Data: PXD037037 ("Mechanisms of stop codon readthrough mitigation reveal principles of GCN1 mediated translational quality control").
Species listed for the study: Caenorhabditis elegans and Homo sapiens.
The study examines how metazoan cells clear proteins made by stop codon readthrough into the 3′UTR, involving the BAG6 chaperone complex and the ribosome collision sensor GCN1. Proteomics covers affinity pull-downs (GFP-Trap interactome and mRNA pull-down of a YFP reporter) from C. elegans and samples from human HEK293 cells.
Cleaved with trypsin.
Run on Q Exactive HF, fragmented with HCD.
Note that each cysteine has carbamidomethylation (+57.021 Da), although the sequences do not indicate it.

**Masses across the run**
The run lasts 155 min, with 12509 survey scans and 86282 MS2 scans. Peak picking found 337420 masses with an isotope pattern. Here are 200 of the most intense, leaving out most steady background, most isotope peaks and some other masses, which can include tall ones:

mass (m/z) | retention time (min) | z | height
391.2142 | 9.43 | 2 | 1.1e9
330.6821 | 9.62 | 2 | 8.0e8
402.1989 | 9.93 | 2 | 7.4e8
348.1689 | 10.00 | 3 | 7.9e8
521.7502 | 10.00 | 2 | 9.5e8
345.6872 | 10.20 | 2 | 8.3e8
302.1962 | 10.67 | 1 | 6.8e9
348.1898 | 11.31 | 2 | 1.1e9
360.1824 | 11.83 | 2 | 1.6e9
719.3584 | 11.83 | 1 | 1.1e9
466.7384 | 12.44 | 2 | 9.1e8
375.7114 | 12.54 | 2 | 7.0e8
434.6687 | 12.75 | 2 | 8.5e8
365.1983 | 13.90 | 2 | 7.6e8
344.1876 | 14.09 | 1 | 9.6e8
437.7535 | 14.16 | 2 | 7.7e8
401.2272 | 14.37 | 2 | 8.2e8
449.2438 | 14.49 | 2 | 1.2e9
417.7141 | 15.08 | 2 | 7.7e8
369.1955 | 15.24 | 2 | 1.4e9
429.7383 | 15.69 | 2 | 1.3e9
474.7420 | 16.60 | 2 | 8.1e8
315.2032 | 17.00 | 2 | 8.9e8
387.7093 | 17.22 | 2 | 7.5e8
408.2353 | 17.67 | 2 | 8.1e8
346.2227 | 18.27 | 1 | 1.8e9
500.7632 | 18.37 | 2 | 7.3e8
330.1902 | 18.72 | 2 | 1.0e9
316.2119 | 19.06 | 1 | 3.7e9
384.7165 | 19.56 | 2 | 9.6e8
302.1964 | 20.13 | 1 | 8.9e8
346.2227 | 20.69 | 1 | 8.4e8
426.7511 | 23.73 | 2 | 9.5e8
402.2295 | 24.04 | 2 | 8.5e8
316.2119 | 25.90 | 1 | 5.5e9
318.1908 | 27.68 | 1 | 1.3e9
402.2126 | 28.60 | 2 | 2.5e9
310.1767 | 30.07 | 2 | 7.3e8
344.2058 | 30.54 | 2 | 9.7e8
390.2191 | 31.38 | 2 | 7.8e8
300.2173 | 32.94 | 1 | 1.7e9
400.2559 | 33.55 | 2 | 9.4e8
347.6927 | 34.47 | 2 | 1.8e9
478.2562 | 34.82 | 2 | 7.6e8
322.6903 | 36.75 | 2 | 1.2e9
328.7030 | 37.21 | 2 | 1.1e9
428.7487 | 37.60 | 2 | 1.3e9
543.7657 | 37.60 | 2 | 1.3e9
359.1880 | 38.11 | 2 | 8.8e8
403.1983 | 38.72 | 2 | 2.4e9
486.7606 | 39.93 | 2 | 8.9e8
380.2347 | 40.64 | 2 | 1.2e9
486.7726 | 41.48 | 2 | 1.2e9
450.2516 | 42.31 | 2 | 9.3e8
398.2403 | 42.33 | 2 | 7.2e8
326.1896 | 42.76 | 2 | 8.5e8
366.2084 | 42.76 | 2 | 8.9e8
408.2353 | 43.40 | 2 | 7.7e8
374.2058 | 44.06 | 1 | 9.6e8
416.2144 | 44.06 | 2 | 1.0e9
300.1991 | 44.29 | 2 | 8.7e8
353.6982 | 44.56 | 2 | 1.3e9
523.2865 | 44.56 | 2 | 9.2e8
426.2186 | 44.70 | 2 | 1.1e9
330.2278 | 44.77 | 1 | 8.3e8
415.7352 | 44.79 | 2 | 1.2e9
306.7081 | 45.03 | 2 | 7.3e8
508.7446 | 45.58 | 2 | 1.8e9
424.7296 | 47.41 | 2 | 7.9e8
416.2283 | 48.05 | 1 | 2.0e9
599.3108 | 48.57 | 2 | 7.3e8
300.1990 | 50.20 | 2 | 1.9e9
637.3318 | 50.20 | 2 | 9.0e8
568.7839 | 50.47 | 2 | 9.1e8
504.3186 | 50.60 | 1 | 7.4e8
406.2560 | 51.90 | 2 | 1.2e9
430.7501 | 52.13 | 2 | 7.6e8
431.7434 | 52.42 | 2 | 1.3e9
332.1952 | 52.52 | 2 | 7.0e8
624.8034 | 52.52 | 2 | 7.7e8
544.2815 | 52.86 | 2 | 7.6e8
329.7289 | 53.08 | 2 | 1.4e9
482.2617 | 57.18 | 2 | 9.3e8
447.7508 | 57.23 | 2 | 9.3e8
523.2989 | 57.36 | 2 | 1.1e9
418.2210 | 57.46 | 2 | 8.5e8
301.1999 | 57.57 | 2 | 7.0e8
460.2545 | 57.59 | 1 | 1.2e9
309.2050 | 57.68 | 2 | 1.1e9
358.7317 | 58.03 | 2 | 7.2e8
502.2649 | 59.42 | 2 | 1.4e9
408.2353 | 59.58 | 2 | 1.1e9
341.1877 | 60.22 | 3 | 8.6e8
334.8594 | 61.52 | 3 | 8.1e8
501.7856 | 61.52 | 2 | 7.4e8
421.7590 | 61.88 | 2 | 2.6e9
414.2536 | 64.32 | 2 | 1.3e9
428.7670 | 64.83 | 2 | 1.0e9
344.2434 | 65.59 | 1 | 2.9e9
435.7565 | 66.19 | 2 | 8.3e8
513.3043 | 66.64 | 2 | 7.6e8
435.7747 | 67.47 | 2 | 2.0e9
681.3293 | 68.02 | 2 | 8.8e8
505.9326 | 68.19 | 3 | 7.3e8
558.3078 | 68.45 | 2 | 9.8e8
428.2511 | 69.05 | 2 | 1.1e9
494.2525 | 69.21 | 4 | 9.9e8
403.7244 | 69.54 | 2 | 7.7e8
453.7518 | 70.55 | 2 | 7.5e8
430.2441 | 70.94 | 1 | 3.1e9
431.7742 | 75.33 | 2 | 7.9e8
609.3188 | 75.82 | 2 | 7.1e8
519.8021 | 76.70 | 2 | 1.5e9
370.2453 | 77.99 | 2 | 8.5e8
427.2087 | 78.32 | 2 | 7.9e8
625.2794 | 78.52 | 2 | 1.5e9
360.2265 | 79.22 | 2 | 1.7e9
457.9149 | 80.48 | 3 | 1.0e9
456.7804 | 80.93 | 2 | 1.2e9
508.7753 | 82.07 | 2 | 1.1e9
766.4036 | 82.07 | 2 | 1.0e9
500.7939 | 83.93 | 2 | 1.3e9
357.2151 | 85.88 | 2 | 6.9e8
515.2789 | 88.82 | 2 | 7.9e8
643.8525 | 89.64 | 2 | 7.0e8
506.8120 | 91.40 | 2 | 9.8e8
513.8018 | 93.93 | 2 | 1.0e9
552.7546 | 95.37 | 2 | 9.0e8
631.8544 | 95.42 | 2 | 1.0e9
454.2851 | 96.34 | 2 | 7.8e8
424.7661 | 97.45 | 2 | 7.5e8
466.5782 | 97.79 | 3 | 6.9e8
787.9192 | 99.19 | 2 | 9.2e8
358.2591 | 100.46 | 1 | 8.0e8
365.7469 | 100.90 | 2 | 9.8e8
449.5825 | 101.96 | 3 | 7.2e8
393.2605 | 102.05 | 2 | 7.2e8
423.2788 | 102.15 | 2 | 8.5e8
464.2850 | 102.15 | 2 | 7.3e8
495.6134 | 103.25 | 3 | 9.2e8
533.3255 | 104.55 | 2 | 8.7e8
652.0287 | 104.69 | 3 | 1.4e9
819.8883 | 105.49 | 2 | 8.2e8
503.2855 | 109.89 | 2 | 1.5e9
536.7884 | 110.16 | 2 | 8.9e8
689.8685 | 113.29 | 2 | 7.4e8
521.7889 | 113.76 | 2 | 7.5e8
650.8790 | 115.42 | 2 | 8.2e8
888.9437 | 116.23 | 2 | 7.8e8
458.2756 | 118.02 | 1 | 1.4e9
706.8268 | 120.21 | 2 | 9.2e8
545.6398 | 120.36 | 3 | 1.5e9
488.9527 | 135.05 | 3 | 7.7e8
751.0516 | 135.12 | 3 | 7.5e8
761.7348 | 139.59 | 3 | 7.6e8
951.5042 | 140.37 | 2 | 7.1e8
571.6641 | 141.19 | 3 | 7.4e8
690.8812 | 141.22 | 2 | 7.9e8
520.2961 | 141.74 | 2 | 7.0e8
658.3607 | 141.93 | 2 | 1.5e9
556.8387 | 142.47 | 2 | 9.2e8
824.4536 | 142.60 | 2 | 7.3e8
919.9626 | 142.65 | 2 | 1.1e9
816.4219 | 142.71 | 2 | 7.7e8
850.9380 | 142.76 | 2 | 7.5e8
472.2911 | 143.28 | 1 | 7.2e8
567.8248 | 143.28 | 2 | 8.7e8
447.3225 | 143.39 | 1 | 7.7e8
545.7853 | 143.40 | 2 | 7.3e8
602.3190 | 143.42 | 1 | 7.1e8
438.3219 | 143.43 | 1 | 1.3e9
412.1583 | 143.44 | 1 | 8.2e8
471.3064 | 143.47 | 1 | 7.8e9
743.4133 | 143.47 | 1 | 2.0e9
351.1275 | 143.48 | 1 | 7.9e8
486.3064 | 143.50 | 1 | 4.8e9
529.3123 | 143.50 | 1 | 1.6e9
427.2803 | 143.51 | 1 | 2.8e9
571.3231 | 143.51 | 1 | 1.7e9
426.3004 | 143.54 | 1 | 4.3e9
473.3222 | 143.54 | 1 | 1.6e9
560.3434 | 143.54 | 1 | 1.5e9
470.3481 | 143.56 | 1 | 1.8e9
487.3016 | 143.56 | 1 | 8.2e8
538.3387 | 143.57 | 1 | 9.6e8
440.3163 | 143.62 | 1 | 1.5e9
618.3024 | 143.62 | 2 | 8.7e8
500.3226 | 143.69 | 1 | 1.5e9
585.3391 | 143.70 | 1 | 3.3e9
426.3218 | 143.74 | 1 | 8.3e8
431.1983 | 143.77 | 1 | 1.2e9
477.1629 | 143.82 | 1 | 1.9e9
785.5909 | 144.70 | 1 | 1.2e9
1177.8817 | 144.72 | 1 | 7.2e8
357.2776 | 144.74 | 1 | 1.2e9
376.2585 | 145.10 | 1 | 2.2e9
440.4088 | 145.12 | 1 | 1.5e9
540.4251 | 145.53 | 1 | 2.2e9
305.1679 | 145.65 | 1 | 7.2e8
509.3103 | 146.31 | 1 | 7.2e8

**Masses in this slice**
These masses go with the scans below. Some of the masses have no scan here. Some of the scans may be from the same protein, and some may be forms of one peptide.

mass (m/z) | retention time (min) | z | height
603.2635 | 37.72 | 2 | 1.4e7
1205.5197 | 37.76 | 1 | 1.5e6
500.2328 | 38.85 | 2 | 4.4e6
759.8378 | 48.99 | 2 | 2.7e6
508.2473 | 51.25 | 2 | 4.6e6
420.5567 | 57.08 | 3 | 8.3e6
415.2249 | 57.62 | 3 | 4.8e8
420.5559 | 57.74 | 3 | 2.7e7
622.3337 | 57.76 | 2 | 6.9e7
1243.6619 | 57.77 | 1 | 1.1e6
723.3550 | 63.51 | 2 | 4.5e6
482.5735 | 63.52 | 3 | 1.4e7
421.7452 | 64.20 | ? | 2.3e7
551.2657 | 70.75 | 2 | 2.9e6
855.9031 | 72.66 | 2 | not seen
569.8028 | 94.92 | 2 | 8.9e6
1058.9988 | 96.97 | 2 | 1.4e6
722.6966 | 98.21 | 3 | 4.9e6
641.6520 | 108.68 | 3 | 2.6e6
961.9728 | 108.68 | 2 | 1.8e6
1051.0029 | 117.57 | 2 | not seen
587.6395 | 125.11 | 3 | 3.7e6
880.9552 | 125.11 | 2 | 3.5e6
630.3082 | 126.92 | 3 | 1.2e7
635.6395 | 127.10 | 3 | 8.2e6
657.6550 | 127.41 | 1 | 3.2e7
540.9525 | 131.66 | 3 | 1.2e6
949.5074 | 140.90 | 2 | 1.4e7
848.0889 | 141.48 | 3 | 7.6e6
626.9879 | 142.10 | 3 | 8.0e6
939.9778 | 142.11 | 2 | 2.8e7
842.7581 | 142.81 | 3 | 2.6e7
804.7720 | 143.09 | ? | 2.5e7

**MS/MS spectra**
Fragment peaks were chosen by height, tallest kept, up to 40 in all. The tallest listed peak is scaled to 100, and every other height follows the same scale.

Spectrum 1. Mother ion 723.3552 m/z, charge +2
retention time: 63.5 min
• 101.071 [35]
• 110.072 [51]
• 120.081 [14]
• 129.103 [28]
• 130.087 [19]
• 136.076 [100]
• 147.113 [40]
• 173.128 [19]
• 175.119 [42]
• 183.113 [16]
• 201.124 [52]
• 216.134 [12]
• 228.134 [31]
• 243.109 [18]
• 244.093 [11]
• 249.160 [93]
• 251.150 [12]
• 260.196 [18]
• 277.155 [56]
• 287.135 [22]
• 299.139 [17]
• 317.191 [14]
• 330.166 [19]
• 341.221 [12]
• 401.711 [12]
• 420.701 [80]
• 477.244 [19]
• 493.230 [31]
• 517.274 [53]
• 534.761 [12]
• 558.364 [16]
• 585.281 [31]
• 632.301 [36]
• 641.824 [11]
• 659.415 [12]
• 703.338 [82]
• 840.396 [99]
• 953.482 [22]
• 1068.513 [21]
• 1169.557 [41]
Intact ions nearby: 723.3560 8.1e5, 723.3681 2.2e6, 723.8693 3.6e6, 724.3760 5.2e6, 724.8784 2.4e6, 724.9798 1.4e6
Plausible peptides:
#1 YLTDIHADAEAAR (99%)
Protein: Uncharacterized protein R144.12 (R144.12, Q629J5)
Interpreted peaks: [(175.119, "y1"), (317.191, "y3"), (517.274, "y5"), (632.301, "y6"), (703.338, "y7"), (840.396, "y8"), (420.701, "y8 2+"), (953.482, "y9"), (477.244, "y9 2+"), (1068.513, "y10"), (534.761, "y10 2+"), (1169.557, "y11"), (585.281, "y11 2+"), (641.824, "y12 2+"), (277.155, "b2"), (493.230, "b4"), (249.160, "a2"), (251.150, "internal IH"), (330.166, "internal LTD"), (110.072, "imm H"), (136.076, "imm Y")]

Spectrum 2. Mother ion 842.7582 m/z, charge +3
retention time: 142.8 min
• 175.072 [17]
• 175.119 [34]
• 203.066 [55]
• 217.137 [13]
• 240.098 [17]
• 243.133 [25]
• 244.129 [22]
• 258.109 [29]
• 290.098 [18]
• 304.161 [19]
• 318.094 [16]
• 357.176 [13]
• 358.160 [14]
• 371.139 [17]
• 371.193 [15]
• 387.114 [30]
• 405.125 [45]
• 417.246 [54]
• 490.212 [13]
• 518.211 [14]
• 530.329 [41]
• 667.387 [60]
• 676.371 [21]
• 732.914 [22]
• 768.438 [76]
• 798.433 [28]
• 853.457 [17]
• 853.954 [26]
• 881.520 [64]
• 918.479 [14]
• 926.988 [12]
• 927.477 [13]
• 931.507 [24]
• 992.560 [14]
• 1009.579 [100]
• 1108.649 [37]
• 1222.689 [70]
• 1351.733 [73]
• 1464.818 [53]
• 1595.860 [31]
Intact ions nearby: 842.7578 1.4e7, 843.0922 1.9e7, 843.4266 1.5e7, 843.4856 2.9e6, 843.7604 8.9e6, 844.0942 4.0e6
Plausible peptides:
#1 GVSDSDLEQMLENVQLTHILER (99%)
Protein: Peroxisomal Membrane Protein related (pmp-2, Q18598)
Interpreted peaks: [(175.119, "y1"), (304.161, "y2"), (417.246, "y3"), (530.329, "y4"), (667.387, "y5"), (768.438, "y6"), (881.520, "y7"), (1009.579, "y8"), (1108.649, "y9"), (1222.689, "y10"), (1351.733, "y11"), (676.371, "y11 2+"), (1464.818, "y12"), (732.914, "y12 2+"), (1595.860, "y13"), (798.433, "y13 2+"), (926.988, "y15 2+"), (244.129, "b3"), (992.560, "y8-NH3"), (853.457, "y14-H2O 2+"), (853.954, "y14-NH3 2+"), (918.479, "y15-NH3 2+"), (175.072, "internal SD-CO"), (203.066, "internal SD"), (240.098, "internal EQ-H2O"), (243.133, "internal LE"), (258.109, "internal EQ"), (290.098, "internal SDS"), (318.094, "internal DSD"), (357.176, "internal LEN"), (358.160, "internal DLE"), (371.193, "internal LEQ"), (405.125, "internal SDSD")]

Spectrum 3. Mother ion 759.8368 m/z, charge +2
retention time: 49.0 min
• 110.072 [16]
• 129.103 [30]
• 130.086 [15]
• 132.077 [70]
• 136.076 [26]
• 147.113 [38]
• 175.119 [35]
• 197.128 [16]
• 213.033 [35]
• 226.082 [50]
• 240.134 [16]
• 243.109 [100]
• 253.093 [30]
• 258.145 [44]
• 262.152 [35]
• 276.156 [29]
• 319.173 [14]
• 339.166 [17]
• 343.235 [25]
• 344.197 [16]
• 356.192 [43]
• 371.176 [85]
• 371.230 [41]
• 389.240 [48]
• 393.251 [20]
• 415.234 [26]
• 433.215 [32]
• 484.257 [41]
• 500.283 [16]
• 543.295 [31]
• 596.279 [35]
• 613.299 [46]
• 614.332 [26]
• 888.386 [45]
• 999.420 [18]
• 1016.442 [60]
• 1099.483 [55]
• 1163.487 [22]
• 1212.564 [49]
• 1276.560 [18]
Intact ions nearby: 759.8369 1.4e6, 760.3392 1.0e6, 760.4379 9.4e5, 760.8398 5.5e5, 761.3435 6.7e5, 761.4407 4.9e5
Plausible peptides:
#1 NQLM(ox)QEYYNSGR (99%)
Protein: Peroxisomal Membrane Protein related (pmp-2, Q18598)
Interpreted peaks: [(175.119, "y1"), (319.173, "y3"), (433.215, "y4"), (596.279, "y5"), (888.386, "y7"), (1016.442, "y8"), (1163.487, "y9"), (1276.560, "y10"), (243.109, "b2"), (356.192, "b3"), (999.420, "y8-NH3"), (1099.483, "y9-CH4SO"), (1212.564, "y10-CH4SO"), (226.082, "b2-NH3"), (339.166, "b3-NH3"), (136.076, "imm Y")]

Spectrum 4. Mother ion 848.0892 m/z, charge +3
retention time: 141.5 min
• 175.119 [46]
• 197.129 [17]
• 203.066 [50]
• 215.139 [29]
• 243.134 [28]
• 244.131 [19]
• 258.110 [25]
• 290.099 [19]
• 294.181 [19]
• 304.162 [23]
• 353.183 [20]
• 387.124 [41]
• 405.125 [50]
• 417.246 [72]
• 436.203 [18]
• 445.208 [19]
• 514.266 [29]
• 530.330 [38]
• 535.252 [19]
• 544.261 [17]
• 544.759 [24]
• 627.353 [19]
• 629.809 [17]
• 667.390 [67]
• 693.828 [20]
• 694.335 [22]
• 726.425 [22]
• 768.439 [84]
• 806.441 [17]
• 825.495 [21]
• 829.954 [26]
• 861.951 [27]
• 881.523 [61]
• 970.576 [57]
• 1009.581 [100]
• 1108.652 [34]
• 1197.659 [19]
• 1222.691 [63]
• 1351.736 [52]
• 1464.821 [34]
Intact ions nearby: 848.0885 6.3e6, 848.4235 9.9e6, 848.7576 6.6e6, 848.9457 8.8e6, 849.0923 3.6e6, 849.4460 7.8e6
Compared with scan 2, this peptide measures about 15.99 Da heavier. Shared peaks include that scan's y5, y6, y7, y8, y9, y10, y11 and y12.
Plausible peptides:
#1 GVSDSDLEQM(ox)LENVQLTHILER (99%)
Protein: Peroxisomal Membrane Protein related (pmp-2, Q18598)
Interpreted peaks: [(175.119, "y1"), (304.162, "y2"), (417.246, "y3"), (530.330, "y4"), (667.390, "y5"), (768.439, "y6"), (881.523, "y7"), (1009.581, "y8"), (1108.652, "y9"), (1222.691, "y10"), (1351.736, "y11"), (1464.821, "y12"), (244.131, "b3"), (861.951, "y14-NH3 2+"), (197.129, "internal LT-H2O"), (203.066, "internal SD"), (215.139, "internal LT"), (243.134, "internal LE"), (258.110, "internal EQ"), (290.099, "internal SDS"), (405.125, "internal SDSD")]

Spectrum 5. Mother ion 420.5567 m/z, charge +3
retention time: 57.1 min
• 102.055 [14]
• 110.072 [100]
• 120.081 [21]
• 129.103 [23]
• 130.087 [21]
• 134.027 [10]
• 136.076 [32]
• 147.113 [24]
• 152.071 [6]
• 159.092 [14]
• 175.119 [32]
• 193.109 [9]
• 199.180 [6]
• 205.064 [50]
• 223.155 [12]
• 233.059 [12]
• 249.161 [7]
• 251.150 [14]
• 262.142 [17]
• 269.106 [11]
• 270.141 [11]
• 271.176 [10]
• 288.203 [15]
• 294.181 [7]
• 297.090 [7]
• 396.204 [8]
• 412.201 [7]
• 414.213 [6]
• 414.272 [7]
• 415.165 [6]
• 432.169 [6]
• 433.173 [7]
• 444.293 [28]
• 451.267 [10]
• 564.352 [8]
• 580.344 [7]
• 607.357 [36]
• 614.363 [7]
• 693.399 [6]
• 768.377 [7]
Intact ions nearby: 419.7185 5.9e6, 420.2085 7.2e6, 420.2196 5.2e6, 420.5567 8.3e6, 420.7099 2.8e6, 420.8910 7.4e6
Plausible peptides:
#1 HLYH(ox)ELYLR (75%)
Protein: Large ribosomal subunit protein eL19 (rpl-19, O02639), if the peptide is right
Interpreted peaks: [(175.119, "y1"), (288.203, "y2"), (451.267, "y3"), (564.352, "y4"), (693.399, "y5"), (251.150, "b2"), (414.213, "b3"), (271.176, "y2-NH3"), (396.204, "b3-H2O"), (223.155, "a2"), (102.055, "imm E"), (110.072, "imm H"), (136.076, "imm Y")]

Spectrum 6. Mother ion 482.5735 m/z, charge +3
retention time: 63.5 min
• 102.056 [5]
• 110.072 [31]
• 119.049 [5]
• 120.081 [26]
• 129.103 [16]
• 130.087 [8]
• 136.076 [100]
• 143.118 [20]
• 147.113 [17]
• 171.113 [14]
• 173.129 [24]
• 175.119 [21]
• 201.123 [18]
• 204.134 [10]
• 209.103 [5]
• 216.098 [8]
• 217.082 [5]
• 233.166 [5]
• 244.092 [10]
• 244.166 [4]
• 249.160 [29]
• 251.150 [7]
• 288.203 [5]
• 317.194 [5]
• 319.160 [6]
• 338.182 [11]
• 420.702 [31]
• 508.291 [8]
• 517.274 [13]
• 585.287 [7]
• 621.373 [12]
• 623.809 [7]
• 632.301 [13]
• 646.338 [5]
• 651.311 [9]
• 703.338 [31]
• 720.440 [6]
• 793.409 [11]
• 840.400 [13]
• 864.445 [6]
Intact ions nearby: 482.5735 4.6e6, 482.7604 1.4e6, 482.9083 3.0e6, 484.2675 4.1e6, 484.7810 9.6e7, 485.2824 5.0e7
Same neutral mass as scan 1, at another charge and at about the same time. Recurring here: scan 1's y1, y3, y5, y6, y7, y8, y8 2+ and y11 2+.
Plausible peptides:
#1 YLTDIHADAEAAR (99%)
Protein: Uncharacterized protein R144.12 (R144.12, Q629J5)
Interpreted peaks: [(175.119, "y1"), (317.194, "y3"), (517.274, "y5"), (632.301, "y6"), (703.338, "y7"), (840.400, "y8"), (420.702, "y8 2+"), (585.287, "y11 2+"), (249.160, "a2"), (209.103, "internal HA"), (217.082, "internal TD"), (251.150, "internal IH"), (102.056, "imm E"), (110.072, "imm H"), (136.076, "imm Y")]

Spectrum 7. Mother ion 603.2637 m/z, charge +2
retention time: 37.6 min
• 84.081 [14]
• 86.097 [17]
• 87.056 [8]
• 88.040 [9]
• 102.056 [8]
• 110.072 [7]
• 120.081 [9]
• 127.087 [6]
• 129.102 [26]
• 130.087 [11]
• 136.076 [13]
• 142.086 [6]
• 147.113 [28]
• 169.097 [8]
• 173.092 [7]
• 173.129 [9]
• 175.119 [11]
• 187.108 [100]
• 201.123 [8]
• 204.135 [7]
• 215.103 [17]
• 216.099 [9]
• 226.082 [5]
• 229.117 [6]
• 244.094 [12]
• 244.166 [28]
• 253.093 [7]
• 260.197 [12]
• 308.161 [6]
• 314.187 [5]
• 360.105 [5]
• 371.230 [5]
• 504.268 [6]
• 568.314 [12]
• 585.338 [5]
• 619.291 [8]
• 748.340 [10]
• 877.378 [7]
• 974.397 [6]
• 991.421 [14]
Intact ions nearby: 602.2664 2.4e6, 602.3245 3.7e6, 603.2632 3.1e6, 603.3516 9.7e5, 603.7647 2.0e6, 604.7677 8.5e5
Plausible peptides:
#1 DVNEEDDELK (99%)
Protein: Uncharacterized protein R144.12 (R144.12, Q629J5)
Interpreted peaks: [(147.113, "y1"), (260.197, "y2"), (504.268, "y4"), (619.291, "y5"), (748.340, "y6"), (877.378, "y7"), (991.421, "y8"), (215.103, "b2"), (129.102, "y1-H2O"), (130.087, "y1-NH3"), (371.230, "y3-H2O"), (974.397, "y8-NH3"), (88.040, "a1"), (187.108, "a2"), (216.099, "internal NE-CO"), (226.082, "internal NE-H2O"), (244.094, "internal NE"), (360.105, "internal EDD"), (84.081, "imm K-NH3"), (86.097, "imm L/I"), (87.056, "imm N"), (102.056, "imm E")]

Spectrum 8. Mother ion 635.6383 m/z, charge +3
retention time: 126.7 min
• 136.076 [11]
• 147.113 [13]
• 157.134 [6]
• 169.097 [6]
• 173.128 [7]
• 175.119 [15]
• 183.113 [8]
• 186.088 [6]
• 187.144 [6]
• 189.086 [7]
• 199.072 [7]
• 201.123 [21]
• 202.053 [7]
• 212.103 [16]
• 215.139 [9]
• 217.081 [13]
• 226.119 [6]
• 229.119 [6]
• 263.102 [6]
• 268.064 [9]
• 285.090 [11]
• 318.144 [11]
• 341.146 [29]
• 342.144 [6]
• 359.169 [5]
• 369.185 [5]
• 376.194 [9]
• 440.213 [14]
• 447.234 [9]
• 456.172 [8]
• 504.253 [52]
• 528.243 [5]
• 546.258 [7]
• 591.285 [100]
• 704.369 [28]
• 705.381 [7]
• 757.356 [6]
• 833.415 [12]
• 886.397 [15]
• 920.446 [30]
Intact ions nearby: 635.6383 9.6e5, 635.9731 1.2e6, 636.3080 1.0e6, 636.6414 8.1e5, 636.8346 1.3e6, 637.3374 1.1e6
Plausible peptides:
#1 VW(diox)LDPNEVSEISGANSR (90%)
Protein: Large ribosomal subunit protein eL19 (rpl-19, O02639)
Interpreted peaks: [(175.119, "y1"), (376.194, "y3"), (447.234, "y4"), (504.253, "y5"), (591.285, "y6"), (704.369, "y7"), (833.415, "y8"), (920.446, "y9"), (318.144, "b2"), (546.258, "b4"), (757.356, "b6"), (886.397, "b7"), (359.169, "y3-NH3"), (528.243, "b4-H2O"), (173.128, "internal IS-CO"), (183.113, "internal IS-H2O"), (186.088, "internal AN"), (189.086, "internal SE-CO"), (199.072, "internal SE-H2O"), (201.123, "internal IS"), (212.103, "internal PN"), (217.081, "internal SE"), (229.119, "internal LD"), (341.146, "internal PNE"), (440.213, "internal LDPN"), (456.172, "internal DPNE")]

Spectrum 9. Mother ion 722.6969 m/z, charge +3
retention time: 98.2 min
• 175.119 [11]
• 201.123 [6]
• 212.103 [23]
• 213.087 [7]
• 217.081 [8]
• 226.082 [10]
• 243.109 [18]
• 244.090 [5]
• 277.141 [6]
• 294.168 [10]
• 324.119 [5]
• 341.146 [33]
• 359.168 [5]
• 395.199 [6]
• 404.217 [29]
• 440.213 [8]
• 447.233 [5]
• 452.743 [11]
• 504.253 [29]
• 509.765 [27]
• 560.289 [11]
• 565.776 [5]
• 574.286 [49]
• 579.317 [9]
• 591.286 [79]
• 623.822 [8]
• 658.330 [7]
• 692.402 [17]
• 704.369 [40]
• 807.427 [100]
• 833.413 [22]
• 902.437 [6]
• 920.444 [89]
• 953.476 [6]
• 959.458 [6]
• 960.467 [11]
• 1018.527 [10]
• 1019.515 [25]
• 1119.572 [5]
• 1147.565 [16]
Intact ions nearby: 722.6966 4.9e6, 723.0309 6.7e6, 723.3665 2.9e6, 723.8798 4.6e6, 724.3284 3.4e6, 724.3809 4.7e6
Against scan 8, this peptide measures about 261.18 Da heavier. The peaks in common include scan 8's y1, y4, y5, y6, y7, y8 and y9. Shifted by that mass: scan 8's b2 to 579.317 (b4 here), b4 to 807.427 (b6 here), b6 to 1018.527 (b8 here), b7 to 1147.565 (b9 here).
Plausible peptides:
#1 HRVWLDPNEVSEISGANSR (99%)
Protein: Large ribosomal subunit protein eL19 (rpl-19, O02639)
Interpreted peaks: [(175.119, "y1"), (447.233, "y4"), (504.253, "y5"), (591.286, "y6"), (704.369, "y7"), (833.413, "y8"), (920.444, "y9"), (1019.515, "y10"), (294.168, "b2"), (579.317, "b4"), (692.402, "b5"), (807.427, "b6"), (404.217, "b6 2+"), (452.743, "b7 2+"), (1018.527, "b8"), (509.765, "b8 2+"), (1147.565, "b9"), (574.286, "b9 2+"), (623.822, "b10 2+"), (359.168, "y3-NH3"), (902.437, "y9-H2O"), (277.141, "b2-NH3"), (565.776, "b9-NH3 2+"), (658.330, "b11-H2O 2+"), (1119.572, "a9"), (201.123, "internal IS"), (212.103, "internal PN"), (213.087, "internal DP"), (217.081, "internal SE"), (243.109, "internal GAN"), (341.146, "internal PNE"), (440.213, "internal LDPN")]

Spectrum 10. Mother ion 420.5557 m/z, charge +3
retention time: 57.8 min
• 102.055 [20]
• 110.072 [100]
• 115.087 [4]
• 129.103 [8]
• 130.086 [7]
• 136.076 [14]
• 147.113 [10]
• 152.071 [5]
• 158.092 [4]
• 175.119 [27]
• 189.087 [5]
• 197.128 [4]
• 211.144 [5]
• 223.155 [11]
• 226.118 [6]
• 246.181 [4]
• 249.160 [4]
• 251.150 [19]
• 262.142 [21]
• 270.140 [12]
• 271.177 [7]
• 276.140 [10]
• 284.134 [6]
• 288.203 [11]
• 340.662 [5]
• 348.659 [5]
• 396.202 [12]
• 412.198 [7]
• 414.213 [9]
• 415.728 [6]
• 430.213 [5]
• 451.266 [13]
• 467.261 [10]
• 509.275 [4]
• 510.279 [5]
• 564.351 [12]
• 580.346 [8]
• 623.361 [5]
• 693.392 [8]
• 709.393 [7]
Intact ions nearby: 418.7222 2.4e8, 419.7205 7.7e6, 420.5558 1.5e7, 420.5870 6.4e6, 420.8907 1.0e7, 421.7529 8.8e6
Plausible peptides:
#1 HLYH(ox)ELYLR (65%)
Protein: Large ribosomal subunit protein eL19 (rpl-19, O02639), if the peptide is right
Interpreted peaks: [(175.119, "y1"), (288.203, "y2"), (451.266, "y3"), (564.351, "y4"), (693.392, "y5"), (251.150, "b2"), (414.213, "b3"), (284.134, "b4 2+"), (348.659, "b5 2+"), (158.092, "y1-NH3"), (271.177, "y2-NH3"), (396.202, "b3-H2O"), (223.155, "a2"), (102.055, "imm E"), (110.072, "imm H"), (136.076, "imm Y")]

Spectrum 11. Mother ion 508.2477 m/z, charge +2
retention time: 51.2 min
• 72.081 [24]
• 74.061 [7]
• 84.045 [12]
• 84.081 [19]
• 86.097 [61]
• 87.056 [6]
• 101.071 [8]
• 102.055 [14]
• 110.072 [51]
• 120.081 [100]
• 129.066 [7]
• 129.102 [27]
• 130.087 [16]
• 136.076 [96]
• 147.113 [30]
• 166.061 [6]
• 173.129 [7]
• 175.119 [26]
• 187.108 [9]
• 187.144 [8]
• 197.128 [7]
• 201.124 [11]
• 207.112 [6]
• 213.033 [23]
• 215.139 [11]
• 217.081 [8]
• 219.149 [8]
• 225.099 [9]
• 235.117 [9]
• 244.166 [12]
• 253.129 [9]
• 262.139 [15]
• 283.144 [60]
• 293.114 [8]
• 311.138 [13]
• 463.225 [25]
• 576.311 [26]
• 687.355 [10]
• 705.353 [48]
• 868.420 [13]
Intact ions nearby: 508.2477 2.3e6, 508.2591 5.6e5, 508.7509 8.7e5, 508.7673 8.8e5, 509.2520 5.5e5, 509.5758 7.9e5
Plausible peptides:
#1 FYEISNSR (99%)
Protein: NADH dehydrogenase [ubiquinone] 1 alpha subcomplex subunit 12 (CELE_Y116A8C.30, E8MDW0)
Interpreted peaks: [(175.119, "y1"), (463.225, "y4"), (576.311, "y5"), (705.353, "y6"), (868.420, "y7"), (311.138, "b2"), (283.144, "a2"), (173.129, "internal IS-CO"), (201.124, "internal IS"), (293.114, "internal YE"), (84.045, "imm E-H2O"), (86.097, "imm L/I"), (87.056, "imm N"), (102.055, "imm E"), (120.081, "imm F"), (136.076, "imm Y")]

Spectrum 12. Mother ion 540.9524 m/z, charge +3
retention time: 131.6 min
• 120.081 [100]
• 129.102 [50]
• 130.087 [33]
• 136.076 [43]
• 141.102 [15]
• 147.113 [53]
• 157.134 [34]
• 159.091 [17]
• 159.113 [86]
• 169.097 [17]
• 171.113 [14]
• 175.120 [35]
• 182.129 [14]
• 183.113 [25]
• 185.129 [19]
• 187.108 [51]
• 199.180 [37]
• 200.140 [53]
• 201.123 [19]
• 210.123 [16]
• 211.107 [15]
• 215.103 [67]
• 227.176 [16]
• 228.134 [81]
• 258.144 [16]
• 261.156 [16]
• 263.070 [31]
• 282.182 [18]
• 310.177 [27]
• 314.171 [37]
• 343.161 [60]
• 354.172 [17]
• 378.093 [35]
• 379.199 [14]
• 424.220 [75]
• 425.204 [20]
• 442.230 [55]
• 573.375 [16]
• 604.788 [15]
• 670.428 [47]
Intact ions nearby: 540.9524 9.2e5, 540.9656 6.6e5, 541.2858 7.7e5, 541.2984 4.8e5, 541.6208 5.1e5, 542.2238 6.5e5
Plausible peptides:
#1 SVILWDVRDFENK (90%)
Protein: WD_REPEATS_REGION domain-containing protein (CELE_F46C5.9, G5EFD7)
Interpreted peaks: [(147.113, "y1"), (261.156, "y2"), (604.788, "y9 2+"), (187.108, "b2"), (129.102, "y1-H2O"), (130.087, "y1-NH3"), (169.097, "b2-H2O"), (282.182, "b3-H2O"), (159.113, "a2"), (120.081, "imm F"), (159.091, "imm W")]

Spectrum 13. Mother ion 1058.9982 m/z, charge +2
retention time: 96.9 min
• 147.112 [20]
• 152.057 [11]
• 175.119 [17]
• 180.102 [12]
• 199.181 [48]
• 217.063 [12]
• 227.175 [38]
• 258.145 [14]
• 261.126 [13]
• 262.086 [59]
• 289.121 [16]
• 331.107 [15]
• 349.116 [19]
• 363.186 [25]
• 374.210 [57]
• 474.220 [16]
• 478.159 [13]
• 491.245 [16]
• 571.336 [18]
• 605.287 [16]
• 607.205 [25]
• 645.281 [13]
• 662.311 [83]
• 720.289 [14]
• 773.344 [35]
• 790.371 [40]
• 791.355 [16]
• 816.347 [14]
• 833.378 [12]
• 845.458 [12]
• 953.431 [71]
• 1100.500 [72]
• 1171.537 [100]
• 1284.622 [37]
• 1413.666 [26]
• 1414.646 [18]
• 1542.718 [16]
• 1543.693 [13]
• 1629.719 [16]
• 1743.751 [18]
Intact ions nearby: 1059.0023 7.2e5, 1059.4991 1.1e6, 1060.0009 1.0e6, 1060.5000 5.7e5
Plausible peptides:
#1 LIM(ox)NSEEIAFYQGNQSEK (99%)
Protein: Peroxisomal Membrane Protein related (pmp-2, Q18598)
Interpreted peaks: [(147.112, "y1"), (363.186, "y3"), (491.245, "y4"), (605.287, "y5"), (662.311, "y6"), (790.371, "y7"), (953.431, "y8"), (1100.500, "y9"), (1171.537, "y10"), (1284.622, "y11"), (1413.666, "y12"), (1542.718, "y13"), (1629.719, "y14"), (227.175, "b2"), (374.210, "b3"), (833.378, "b7"), (258.145, "y2-H2O"), (474.220, "y4-NH3"), (645.281, "y6-NH3"), (773.344, "y7-NH3"), (816.347, "b7-NH3"), (199.181, "a2"), (261.126, "internal IM(ox)"), (262.086, "internal M(ox)N"), (331.107, "internal M(ox)NS-H2O"), (349.116, "internal M(ox)NS"), (478.159, "internal M(ox)NSE")]

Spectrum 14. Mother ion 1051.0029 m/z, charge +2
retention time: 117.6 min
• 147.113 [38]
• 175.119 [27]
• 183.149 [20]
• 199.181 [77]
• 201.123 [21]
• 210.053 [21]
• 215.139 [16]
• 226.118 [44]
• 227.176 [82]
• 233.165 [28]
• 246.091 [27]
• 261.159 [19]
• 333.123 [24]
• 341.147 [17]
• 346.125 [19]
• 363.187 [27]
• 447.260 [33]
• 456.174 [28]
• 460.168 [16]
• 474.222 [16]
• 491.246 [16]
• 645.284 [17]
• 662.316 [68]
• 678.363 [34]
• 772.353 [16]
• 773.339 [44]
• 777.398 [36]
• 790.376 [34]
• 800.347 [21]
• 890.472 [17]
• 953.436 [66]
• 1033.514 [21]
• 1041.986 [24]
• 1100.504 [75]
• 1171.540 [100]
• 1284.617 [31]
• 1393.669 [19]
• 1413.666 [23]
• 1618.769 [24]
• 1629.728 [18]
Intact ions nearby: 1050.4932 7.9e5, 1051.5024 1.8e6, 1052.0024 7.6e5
Compared with scan 13, this peptide measures about 15.99 Da lighter. Recurring here: scan 13's y6, y7, y8, y9, y10, y11, y12 and y14.
Plausible peptides:
#1 LIMNSEEIAFYQGNQSEK (99%)
Protein: Peroxisomal Membrane Protein related (pmp-2, Q18598)
Interpreted peaks: [(147.113, "y1"), (363.187, "y3"), (491.246, "y4"), (662.316, "y6"), (790.376, "y7"), (953.436, "y8"), (1100.504, "y9"), (1171.540, "y10"), (1284.617, "y11"), (1413.666, "y12"), (1629.728, "y14"), (227.176, "b2"), (474.222, "y4-NH3"), (645.284, "y6-NH3"), (772.353, "y7-H2O"), (773.339, "y7-NH3"), (800.347, "b7-NH3"), (199.181, "a2"), (1041.986, "precursor-H2O 2+"), (246.091, "internal MN"), (333.123, "internal MNS"), (346.125, "internal SEE"), (460.168, "internal NSEE")]

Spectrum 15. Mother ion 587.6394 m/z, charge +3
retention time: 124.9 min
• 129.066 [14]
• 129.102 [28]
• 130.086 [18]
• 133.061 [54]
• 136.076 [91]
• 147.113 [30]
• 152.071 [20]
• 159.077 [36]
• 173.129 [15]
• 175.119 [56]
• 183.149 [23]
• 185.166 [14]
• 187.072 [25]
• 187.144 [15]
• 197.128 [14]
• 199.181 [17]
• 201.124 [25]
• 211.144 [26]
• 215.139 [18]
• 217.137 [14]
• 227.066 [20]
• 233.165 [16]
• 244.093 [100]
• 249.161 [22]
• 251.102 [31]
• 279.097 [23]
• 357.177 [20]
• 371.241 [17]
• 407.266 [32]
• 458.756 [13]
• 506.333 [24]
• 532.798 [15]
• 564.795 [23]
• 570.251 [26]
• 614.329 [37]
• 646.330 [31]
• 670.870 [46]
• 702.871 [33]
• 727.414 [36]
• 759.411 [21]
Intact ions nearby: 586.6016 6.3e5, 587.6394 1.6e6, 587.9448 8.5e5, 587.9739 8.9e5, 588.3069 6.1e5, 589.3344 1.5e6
Plausible peptides:
#1 DQIIYPDRPLDM(ox)IR (90%)
Protein: Peroxisomal Membrane Protein related (pmp-2, Q18598)
Interpreted peaks: [(175.119, "y1"), (458.756, "y7 2+"), (564.795, "y9 2+"), (646.330, "y10 2+"), (702.871, "y11 2+"), (759.411, "y12 2+"), (244.093, "b2"), (357.177, "b3"), (371.241, "y3-CH4SO"), (532.798, "y9-CH4SO 2+"), (614.329, "y10-CH4SO 2+"), (670.870, "y11-CH4SO 2+"), (727.414, "y12-CH4SO 2+"), (227.066, "b2-NH3"), (136.076, "imm Y")]

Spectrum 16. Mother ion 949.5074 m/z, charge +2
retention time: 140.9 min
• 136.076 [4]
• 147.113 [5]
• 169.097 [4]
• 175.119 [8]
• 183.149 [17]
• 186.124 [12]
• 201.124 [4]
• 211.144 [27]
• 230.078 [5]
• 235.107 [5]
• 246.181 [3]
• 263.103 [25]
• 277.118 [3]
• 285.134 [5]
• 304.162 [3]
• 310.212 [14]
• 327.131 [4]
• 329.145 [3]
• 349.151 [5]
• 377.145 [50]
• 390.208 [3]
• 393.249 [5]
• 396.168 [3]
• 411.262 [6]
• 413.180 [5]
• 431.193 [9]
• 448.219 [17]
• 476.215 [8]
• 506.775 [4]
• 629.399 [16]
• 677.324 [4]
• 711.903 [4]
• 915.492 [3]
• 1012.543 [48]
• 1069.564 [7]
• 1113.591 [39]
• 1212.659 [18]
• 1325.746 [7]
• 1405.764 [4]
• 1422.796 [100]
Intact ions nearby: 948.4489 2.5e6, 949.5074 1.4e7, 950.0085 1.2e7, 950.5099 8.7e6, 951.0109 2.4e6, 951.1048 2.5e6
Plausible peptides:
#1 FDNVPLVTPNGDVLIER (99%)
Protein: Peroxisomal Membrane Protein related (pmp-2, Q18598)
Interpreted peaks: [(175.119, "y1"), (304.162, "y2"), (629.399, "y5"), (915.492, "y8"), (1012.543, "y9"), (506.775, "y9 2+"), (1113.591, "y10"), (1212.659, "y11"), (1325.746, "y12"), (1422.796, "y13"), (711.903, "y13 2+"), (263.103, "b2"), (377.145, "b3"), (476.215, "b4"), (1405.764, "y13-NH3"), (235.107, "a2"), (349.151, "a3"), (448.219, "a4"), (183.149, "internal PL-CO"), (201.124, "internal VT"), (211.144, "internal PL"), (230.078, "internal DN"), (310.212, "internal VPL"), (329.145, "internal DNV"), (411.262, "internal PLVT")]

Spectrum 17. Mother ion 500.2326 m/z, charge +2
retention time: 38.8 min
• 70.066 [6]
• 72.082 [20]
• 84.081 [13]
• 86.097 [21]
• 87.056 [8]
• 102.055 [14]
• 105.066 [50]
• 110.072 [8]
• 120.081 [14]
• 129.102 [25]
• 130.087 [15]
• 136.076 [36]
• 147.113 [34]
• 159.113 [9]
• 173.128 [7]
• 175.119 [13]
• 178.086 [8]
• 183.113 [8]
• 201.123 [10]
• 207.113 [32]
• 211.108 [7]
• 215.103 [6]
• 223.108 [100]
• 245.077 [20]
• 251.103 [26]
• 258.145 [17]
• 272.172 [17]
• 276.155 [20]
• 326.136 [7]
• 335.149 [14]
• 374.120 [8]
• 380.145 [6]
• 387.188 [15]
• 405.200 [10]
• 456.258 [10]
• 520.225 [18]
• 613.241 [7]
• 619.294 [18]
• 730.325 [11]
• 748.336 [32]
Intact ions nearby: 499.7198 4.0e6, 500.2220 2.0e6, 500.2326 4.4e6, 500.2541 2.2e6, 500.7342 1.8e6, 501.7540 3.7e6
Plausible peptides:
#1 VSSLYDCR (90%)
Protein: WD_REPEATS_REGION domain-containing protein (CELE_F46C5.9, G5EFD7)
Interpreted peaks: [(175.119, "y1"), (335.149, "y2"), (613.241, "y4"), (159.113, "a2"), (72.082, "imm V"), (86.097, "imm L/I"), (136.076, "imm Y")]

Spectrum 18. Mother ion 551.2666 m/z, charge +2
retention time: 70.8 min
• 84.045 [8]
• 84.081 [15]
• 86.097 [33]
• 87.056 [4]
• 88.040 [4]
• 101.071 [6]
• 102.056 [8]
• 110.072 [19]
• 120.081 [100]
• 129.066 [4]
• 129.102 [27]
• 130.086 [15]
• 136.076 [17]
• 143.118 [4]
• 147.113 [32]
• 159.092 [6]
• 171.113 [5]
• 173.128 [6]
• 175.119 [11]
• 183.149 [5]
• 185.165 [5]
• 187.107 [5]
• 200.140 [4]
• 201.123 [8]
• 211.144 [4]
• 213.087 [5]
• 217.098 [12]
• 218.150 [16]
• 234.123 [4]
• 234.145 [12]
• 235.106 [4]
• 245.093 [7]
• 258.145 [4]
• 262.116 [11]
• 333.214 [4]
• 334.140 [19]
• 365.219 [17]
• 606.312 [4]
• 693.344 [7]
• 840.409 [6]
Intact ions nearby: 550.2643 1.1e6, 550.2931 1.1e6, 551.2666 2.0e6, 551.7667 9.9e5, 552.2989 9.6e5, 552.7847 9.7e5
Plausible peptides:
#1 FNFSDSAVSK (99%)
Protein: Methyltransferase FkbM domain-containing protein (CELE_R09H10.2, Q21881)
Interpreted peaks: [(147.113, "y1"), (234.145, "y2"), (333.214, "y3"), (606.312, "y6"), (693.344, "y7"), (840.409, "y8"), (262.116, "b2"), (129.102, "y1-H2O"), (130.086, "y1-NH3"), (245.093, "b2-NH3"), (234.123, "a2"), (143.118, "internal AV-CO"), (171.113, "internal AV"), (187.107, "internal VS"), (217.098, "internal FS-H2O"), (235.106, "internal FS"), (258.145, "internal SAV"), (84.081, "imm K-NH3"), (87.056, "imm N"), (88.040, "imm D"), (120.081, "imm F")]

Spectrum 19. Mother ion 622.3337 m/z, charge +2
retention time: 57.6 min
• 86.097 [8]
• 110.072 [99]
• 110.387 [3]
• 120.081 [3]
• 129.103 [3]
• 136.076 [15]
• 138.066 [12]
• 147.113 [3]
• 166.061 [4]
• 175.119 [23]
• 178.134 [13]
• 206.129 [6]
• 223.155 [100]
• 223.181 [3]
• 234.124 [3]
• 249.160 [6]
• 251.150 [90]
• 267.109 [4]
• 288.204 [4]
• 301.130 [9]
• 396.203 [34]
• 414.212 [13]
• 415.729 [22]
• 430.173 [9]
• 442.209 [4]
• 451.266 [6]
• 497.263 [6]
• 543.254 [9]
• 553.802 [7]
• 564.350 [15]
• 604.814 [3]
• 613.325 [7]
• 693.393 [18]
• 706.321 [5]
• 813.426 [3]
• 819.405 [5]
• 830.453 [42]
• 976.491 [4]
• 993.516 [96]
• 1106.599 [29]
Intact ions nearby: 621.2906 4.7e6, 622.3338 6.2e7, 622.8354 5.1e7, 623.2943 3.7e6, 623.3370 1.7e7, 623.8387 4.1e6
Plausible peptides:
#1 HLYHELYLR (99%)
Protein: Large ribosomal subunit protein eL19 (rpl-19, O02639)
Interpreted peaks: [(175.119, "y1"), (288.204, "y2"), (451.266, "y3"), (564.350, "y4"), (693.393, "y5"), (830.453, "y6"), (415.729, "y6 2+"), (993.516, "y7"), (497.263, "y7 2+"), (1106.599, "y8"), (553.802, "y8 2+"), (251.150, "b2"), (414.212, "b3"), (813.426, "y6-NH3"), (976.491, "y7-NH3"), (396.203, "b3-H2O"), (223.155, "a2"), (613.325, "precursor-H2O 2+"), (267.109, "internal HE"), (301.130, "internal YH"), (430.173, "internal YHE"), (543.254, "internal LYHE"), (86.097, "imm L/I"), (110.072, "imm H"), (136.076, "imm Y")]

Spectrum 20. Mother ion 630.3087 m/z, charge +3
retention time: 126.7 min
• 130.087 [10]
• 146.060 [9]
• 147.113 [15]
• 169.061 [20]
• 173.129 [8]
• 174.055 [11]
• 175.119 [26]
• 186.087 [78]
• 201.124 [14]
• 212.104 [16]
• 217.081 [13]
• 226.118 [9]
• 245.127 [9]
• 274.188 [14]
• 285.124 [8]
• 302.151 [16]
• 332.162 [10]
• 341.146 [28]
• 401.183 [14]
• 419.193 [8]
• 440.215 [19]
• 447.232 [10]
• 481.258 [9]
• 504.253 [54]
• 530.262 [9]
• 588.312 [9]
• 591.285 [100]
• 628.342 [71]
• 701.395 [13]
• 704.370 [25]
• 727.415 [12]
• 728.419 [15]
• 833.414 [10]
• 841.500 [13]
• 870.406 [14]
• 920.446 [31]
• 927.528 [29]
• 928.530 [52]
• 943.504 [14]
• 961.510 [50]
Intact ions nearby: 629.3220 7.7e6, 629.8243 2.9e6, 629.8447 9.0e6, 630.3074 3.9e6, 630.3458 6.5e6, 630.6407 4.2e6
Against scan 8, the neutral mass is about 15.99 Da lighter. The peaks in common include that scan's y1, y4, y5, y6, y7, y8 and y9. Shifted by that mass: that scan's b2 to 302.151, b4 to 530.262, b7 to 870.406.
Plausible peptides:
#1 VW(ox)LDPNEVSEISGANSR (75%)
Protein: Large ribosomal subunit protein eL19 (rpl-19, O02639), if the peptide is right
Interpreted peaks: [(175.119, "y1"), (447.232, "y4"), (504.253, "y5"), (591.285, "y6"), (704.370, "y7"), (833.414, "y8"), (920.446, "y9"), (302.151, "b2"), (530.262, "b4"), (870.406, "b7"), (245.127, "y2-NH3"), (341.146, "internal PNE"), (440.215, "internal LDPN")]

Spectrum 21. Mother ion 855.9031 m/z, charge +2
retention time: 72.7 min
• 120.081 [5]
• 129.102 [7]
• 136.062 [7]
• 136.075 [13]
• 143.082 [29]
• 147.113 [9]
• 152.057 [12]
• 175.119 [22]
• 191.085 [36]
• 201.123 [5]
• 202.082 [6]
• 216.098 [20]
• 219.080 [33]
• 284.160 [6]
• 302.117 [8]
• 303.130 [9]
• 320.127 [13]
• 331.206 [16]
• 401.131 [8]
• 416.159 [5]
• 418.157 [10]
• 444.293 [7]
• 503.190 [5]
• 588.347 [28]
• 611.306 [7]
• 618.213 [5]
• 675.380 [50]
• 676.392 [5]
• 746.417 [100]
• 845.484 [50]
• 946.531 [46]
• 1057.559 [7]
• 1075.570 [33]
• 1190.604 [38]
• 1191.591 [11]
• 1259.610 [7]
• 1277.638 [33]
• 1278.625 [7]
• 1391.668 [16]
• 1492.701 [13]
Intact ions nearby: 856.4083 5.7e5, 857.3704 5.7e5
Plausible peptides:
#1 SMTNSDETVASGSLGVR (99%)
Protein: Uncharacterized protein R144.12 (R144.12, Q629J5)
Interpreted peaks: [(175.119, "y1"), (331.206, "y3"), (444.293, "y4"), (588.347, "y6"), (675.380, "y7"), (746.417, "y8"), (845.484, "y9"), (946.531, "y10"), (1075.570, "y11"), (1190.604, "y12"), (1277.638, "y13"), (1391.668, "y14"), (219.080, "b2"), (320.127, "b3"), (1057.559, "y11-H2O"), (302.117, "b3-H2O"), (416.159, "b4-H2O"), (503.190, "b5-H2O"), (618.213, "b6-H2O"), (191.085, "a2"), (201.123, "internal TV"), (202.082, "internal NS"), (216.098, "internal TN"), (303.130, "internal TNS"), (418.157, "internal TNSD")]

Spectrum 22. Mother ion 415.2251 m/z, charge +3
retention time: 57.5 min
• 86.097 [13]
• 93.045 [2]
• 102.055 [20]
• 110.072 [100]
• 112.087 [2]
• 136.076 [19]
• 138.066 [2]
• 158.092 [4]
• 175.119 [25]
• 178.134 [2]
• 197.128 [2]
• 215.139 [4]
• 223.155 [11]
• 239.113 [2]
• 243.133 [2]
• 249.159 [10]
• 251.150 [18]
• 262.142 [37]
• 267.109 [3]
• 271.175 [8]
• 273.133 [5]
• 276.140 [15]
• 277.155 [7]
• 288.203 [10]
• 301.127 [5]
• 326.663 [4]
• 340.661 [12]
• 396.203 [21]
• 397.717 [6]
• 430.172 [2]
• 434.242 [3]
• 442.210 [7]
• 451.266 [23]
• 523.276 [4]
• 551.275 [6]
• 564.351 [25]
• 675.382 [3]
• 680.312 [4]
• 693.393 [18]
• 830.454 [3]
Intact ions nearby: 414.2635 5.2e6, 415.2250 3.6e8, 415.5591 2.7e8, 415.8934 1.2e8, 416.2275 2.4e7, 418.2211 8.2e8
Same neutral mass as scan 19, in a different charge state and at about the same time. Recurring here: that scan's b2, y1, y2, y3, y4, y5 and y6.
Plausible peptides:
#1 HLYHELYLR (99%)
Protein: Large ribosomal subunit protein eL19 (rpl-19, O02639)
Interpreted peaks: [(175.119, "y1"), (288.203, "y2"), (451.266, "y3"), (564.351, "y4"), (693.393, "y5"), (830.454, "y6"), (251.150, "b2"), (551.275, "b4"), (276.140, "b4 2+"), (680.312, "b5"), (340.661, "b5 2+"), (158.092, "y1-NH3"), (271.175, "y2-NH3"), (434.242, "y3-NH3"), (675.382, "y5-H2O"), (396.203, "b3-H2O"), (223.155, "a2"), (523.276, "a4"), (215.139, "internal EL-CO"), (239.113, "internal HE-CO"), (243.133, "internal EL"), (249.159, "internal LY-CO"), (267.109, "internal HE"), (273.133, "internal YH-CO"), (277.155, "internal LY"), (301.127, "internal YH"), (430.172, "internal YHE"), (86.097, "imm L/I"), (102.055, "imm E"), (110.072, "imm H"), (112.087, "imm R-NH3"), (136.076, "imm Y")]

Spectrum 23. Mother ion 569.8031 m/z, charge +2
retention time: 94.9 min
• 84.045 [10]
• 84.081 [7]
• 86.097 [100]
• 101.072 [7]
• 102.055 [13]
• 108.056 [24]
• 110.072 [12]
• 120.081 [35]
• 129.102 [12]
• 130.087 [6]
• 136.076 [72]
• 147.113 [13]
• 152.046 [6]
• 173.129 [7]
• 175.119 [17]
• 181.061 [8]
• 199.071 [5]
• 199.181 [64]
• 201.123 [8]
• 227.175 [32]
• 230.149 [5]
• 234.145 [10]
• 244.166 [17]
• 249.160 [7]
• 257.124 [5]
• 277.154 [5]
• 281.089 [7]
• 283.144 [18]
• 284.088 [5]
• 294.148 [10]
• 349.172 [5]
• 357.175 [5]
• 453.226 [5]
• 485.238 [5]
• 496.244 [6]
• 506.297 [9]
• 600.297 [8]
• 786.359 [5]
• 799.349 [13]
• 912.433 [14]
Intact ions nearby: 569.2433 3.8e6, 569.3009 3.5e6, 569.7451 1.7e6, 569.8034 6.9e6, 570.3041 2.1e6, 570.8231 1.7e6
Plausible peptides:
#1 LLISSEFDSK (99%)
Protein: Sterol regulatory element-binding protein cleavage-activating protein (scp-1, Q18968)
Interpreted peaks: [(147.113, "y1"), (234.145, "y2"), (349.172, "y3"), (496.244, "y4"), (799.349, "y7"), (912.433, "y8"), (227.175, "b2"), (129.102, "y1-H2O"), (130.087, "y1-NH3"), (199.181, "a2"), (173.129, "internal IS-CO"), (201.123, "internal IS"), (84.045, "imm E-H2O"), (84.081, "imm K-NH3"), (86.097, "imm L/I"), (102.055, "imm E"), (120.081, "imm F")]

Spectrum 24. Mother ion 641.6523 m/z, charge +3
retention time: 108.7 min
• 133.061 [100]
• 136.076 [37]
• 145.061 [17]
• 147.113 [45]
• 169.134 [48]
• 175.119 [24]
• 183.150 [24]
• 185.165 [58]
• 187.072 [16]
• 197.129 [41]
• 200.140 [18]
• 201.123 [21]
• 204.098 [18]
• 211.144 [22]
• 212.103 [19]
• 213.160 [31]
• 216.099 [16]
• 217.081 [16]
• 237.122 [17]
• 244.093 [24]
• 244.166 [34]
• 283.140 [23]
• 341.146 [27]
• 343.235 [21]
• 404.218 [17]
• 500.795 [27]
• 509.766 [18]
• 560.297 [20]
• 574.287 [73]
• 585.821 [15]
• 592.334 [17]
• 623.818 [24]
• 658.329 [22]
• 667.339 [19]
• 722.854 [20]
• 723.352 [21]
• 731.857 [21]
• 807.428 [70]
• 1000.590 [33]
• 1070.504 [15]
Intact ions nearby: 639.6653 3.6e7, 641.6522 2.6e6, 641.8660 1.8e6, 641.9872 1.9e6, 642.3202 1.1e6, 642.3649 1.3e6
Compared with scan 9, this peptide measures about 243.13 Da lighter. Recurring here: scan 9's b6, b6 2+, b8 2+, b9 2+ and b10 2+. Moved by the same mass: scan 9's y4 to 204.098 (y2 here).
Plausible peptides:
#1 HRVWLDPNEVSEISGAN (99%)
Protein: Large ribosomal subunit protein eL19 (rpl-19, O02639)
Interpreted peaks: [(133.061, "y1"), (204.098, "y2"), (807.428, "b6"), (404.218, "b6 2+"), (509.766, "b8 2+"), (574.287, "b9 2+"), (623.818, "b10 2+"), (667.339, "b11 2+"), (731.857, "b12 2+"), (187.072, "y2-NH3"), (244.093, "y3-NH3"), (658.329, "b11-H2O 2+"), (722.854, "b12-H2O 2+"), (723.352, "b12-NH3 2+"), (145.061, "internal SG"), (201.123, "internal IS"), (212.103, "internal PN"), (216.099, "internal SGA"), (217.081, "internal SE"), (341.146, "internal PNE")]

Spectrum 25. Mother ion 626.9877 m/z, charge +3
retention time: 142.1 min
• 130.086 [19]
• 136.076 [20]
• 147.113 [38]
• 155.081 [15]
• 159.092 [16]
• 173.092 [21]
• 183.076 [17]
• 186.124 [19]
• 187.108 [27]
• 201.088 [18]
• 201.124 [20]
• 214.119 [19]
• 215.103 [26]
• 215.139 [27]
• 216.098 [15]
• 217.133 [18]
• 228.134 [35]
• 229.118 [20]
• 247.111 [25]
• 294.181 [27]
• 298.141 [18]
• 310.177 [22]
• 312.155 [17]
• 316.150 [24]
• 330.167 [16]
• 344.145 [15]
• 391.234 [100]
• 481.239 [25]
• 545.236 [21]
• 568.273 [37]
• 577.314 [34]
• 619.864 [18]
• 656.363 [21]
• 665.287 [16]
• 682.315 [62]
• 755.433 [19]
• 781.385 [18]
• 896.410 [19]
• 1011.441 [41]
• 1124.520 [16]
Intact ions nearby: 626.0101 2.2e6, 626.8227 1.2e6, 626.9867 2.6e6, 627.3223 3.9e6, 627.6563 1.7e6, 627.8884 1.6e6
Plausible peptides:
#1 VDTLLNVLDDVNSGNYK (99%)
Protein: Peroxisomal Membrane Protein related (pmp-2, Q18598)
Interpreted peaks: [(147.113, "y1"), (310.177, "y2"), (481.239, "y4"), (568.273, "y5"), (682.315, "y6"), (781.385, "y7"), (896.410, "y8"), (1011.441, "y9"), (1124.520, "y10"), (215.103, "b2"), (316.150, "b3"), (656.363, "b6"), (755.433, "b7"), (130.086, "y1-NH3"), (665.287, "y6-NH3"), (298.141, "b3-H2O"), (187.108, "a2"), (186.124, "internal NV-CO"), (201.124, "internal LD-CO"), (214.119, "internal NV"), (215.139, "internal TL"), (228.134, "internal LN"), (229.118, "internal LD"), (312.155, "internal DTL-H2O"), (330.167, "internal DTL"), (344.145, "internal LDD"), (136.076, "imm Y")]

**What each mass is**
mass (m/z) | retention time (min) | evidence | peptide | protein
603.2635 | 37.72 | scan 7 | DVNEEDDELK | R144.12
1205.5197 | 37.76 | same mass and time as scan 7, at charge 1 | DVNEEDDELK | R144.12
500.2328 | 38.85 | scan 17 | VSSLYDCR | WD_REPEATS_REGION domain-containing protein (G5EFD7)
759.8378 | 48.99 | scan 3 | NQLM(ox)QEYYNSGR | pmp-2
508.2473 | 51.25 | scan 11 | FYEISNSR | NADH dehydrogenase [ubiquinone] 1 alpha subcomplex subunit 12 (E8MDW0)
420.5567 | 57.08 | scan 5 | HLYH(ox)ELYLR (uncertain) | rpl-19, if the peptide is right
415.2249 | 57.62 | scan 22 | HLYHELYLR | rpl-19
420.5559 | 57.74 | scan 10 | HLYH(ox)ELYLR (uncertain) | rpl-19, if the peptide is right
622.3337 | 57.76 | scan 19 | HLYHELYLR | rpl-19
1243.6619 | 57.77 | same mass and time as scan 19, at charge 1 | HLYHELYLR | rpl-19
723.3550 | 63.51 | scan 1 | YLTDIHADAEAAR | R144.12
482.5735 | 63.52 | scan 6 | YLTDIHADAEAAR | R144.12
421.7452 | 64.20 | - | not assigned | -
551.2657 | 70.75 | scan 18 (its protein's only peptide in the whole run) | FNFSDSAVSK | Methyltransferase FkbM domain-containing protein (Q21881) (rests on one peptide)
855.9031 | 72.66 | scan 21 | SMTNSDETVASGSLGVR | R144.12
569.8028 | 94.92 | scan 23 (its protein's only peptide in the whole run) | LLISSEFDSK | scp-1 (rests on one peptide)
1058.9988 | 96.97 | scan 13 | LIM(ox)NSEEIAFYQGNQSEK | pmp-2
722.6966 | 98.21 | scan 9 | HRVWLDPNEVSEISGANSR | rpl-19
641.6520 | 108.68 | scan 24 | HRVWLDPNEVSEISGAN | rpl-19
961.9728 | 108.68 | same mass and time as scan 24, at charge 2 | HRVWLDPNEVSEISGAN | rpl-19
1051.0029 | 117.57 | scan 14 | LIMNSEEIAFYQGNQSEK | pmp-2
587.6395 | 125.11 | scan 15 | DQIIYPDRPLDM(ox)IR | pmp-2
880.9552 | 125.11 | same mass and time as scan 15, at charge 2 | DQIIYPDRPLDM(ox)IR | pmp-2
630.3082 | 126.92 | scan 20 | VW(ox)LDPNEVSEISGANSR (uncertain) | rpl-19, if the peptide is right
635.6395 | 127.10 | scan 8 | VW(diox)LDPNEVSEISGANSR | rpl-19
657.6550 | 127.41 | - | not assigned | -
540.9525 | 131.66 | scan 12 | SVILWDVRDFENK | WD_REPEATS_REGION domain-containing protein (G5EFD7)
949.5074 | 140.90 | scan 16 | FDNVPLVTPNGDVLIER | pmp-2
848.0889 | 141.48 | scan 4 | GVSDSDLEQM(ox)LENVQLTHILER | pmp-2
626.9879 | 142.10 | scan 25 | VDTLLNVLDDVNSGNYK | pmp-2
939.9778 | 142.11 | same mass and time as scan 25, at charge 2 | VDTLLNVLDDVNSGNYK | pmp-2
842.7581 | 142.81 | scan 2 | GVSDSDLEQMLENVQLTHILER | pmp-2
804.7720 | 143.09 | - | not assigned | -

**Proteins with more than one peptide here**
- Scans 1, 6, 7 and 21: 3 peptides of Uncharacterized protein R144.12 (R144.12, Q629J5). These scans cover residues 96-112, 249-261 and 317-326 of its 333 residues.
- Scans 2, 3, 4, 13, 14, 15, 16 and 25: 6 peptides of Peroxisomal Membrane Protein related (pmp-2, Q18598). These scans cover residues 275-292, 354-365, 394-410, 444-460, 523-536 and 538-559 of its 661 residues.
- Scans 8, 9, 19, 22 and 24: 4 peptides of Large ribosomal subunit protein eL19 (rpl-19, O02639). These scans cover residues 20-38 and 118-126 of its 198 residues. Scans 5, 10 and 20 may belong here too.
- Scans 12 and 17: 2 peptides of WD_REPEATS_REGION domain-containing protein (CELE_F46C5.9, G5EFD7). These scans cover residues 114-126 and 233-240 of its 451 residues.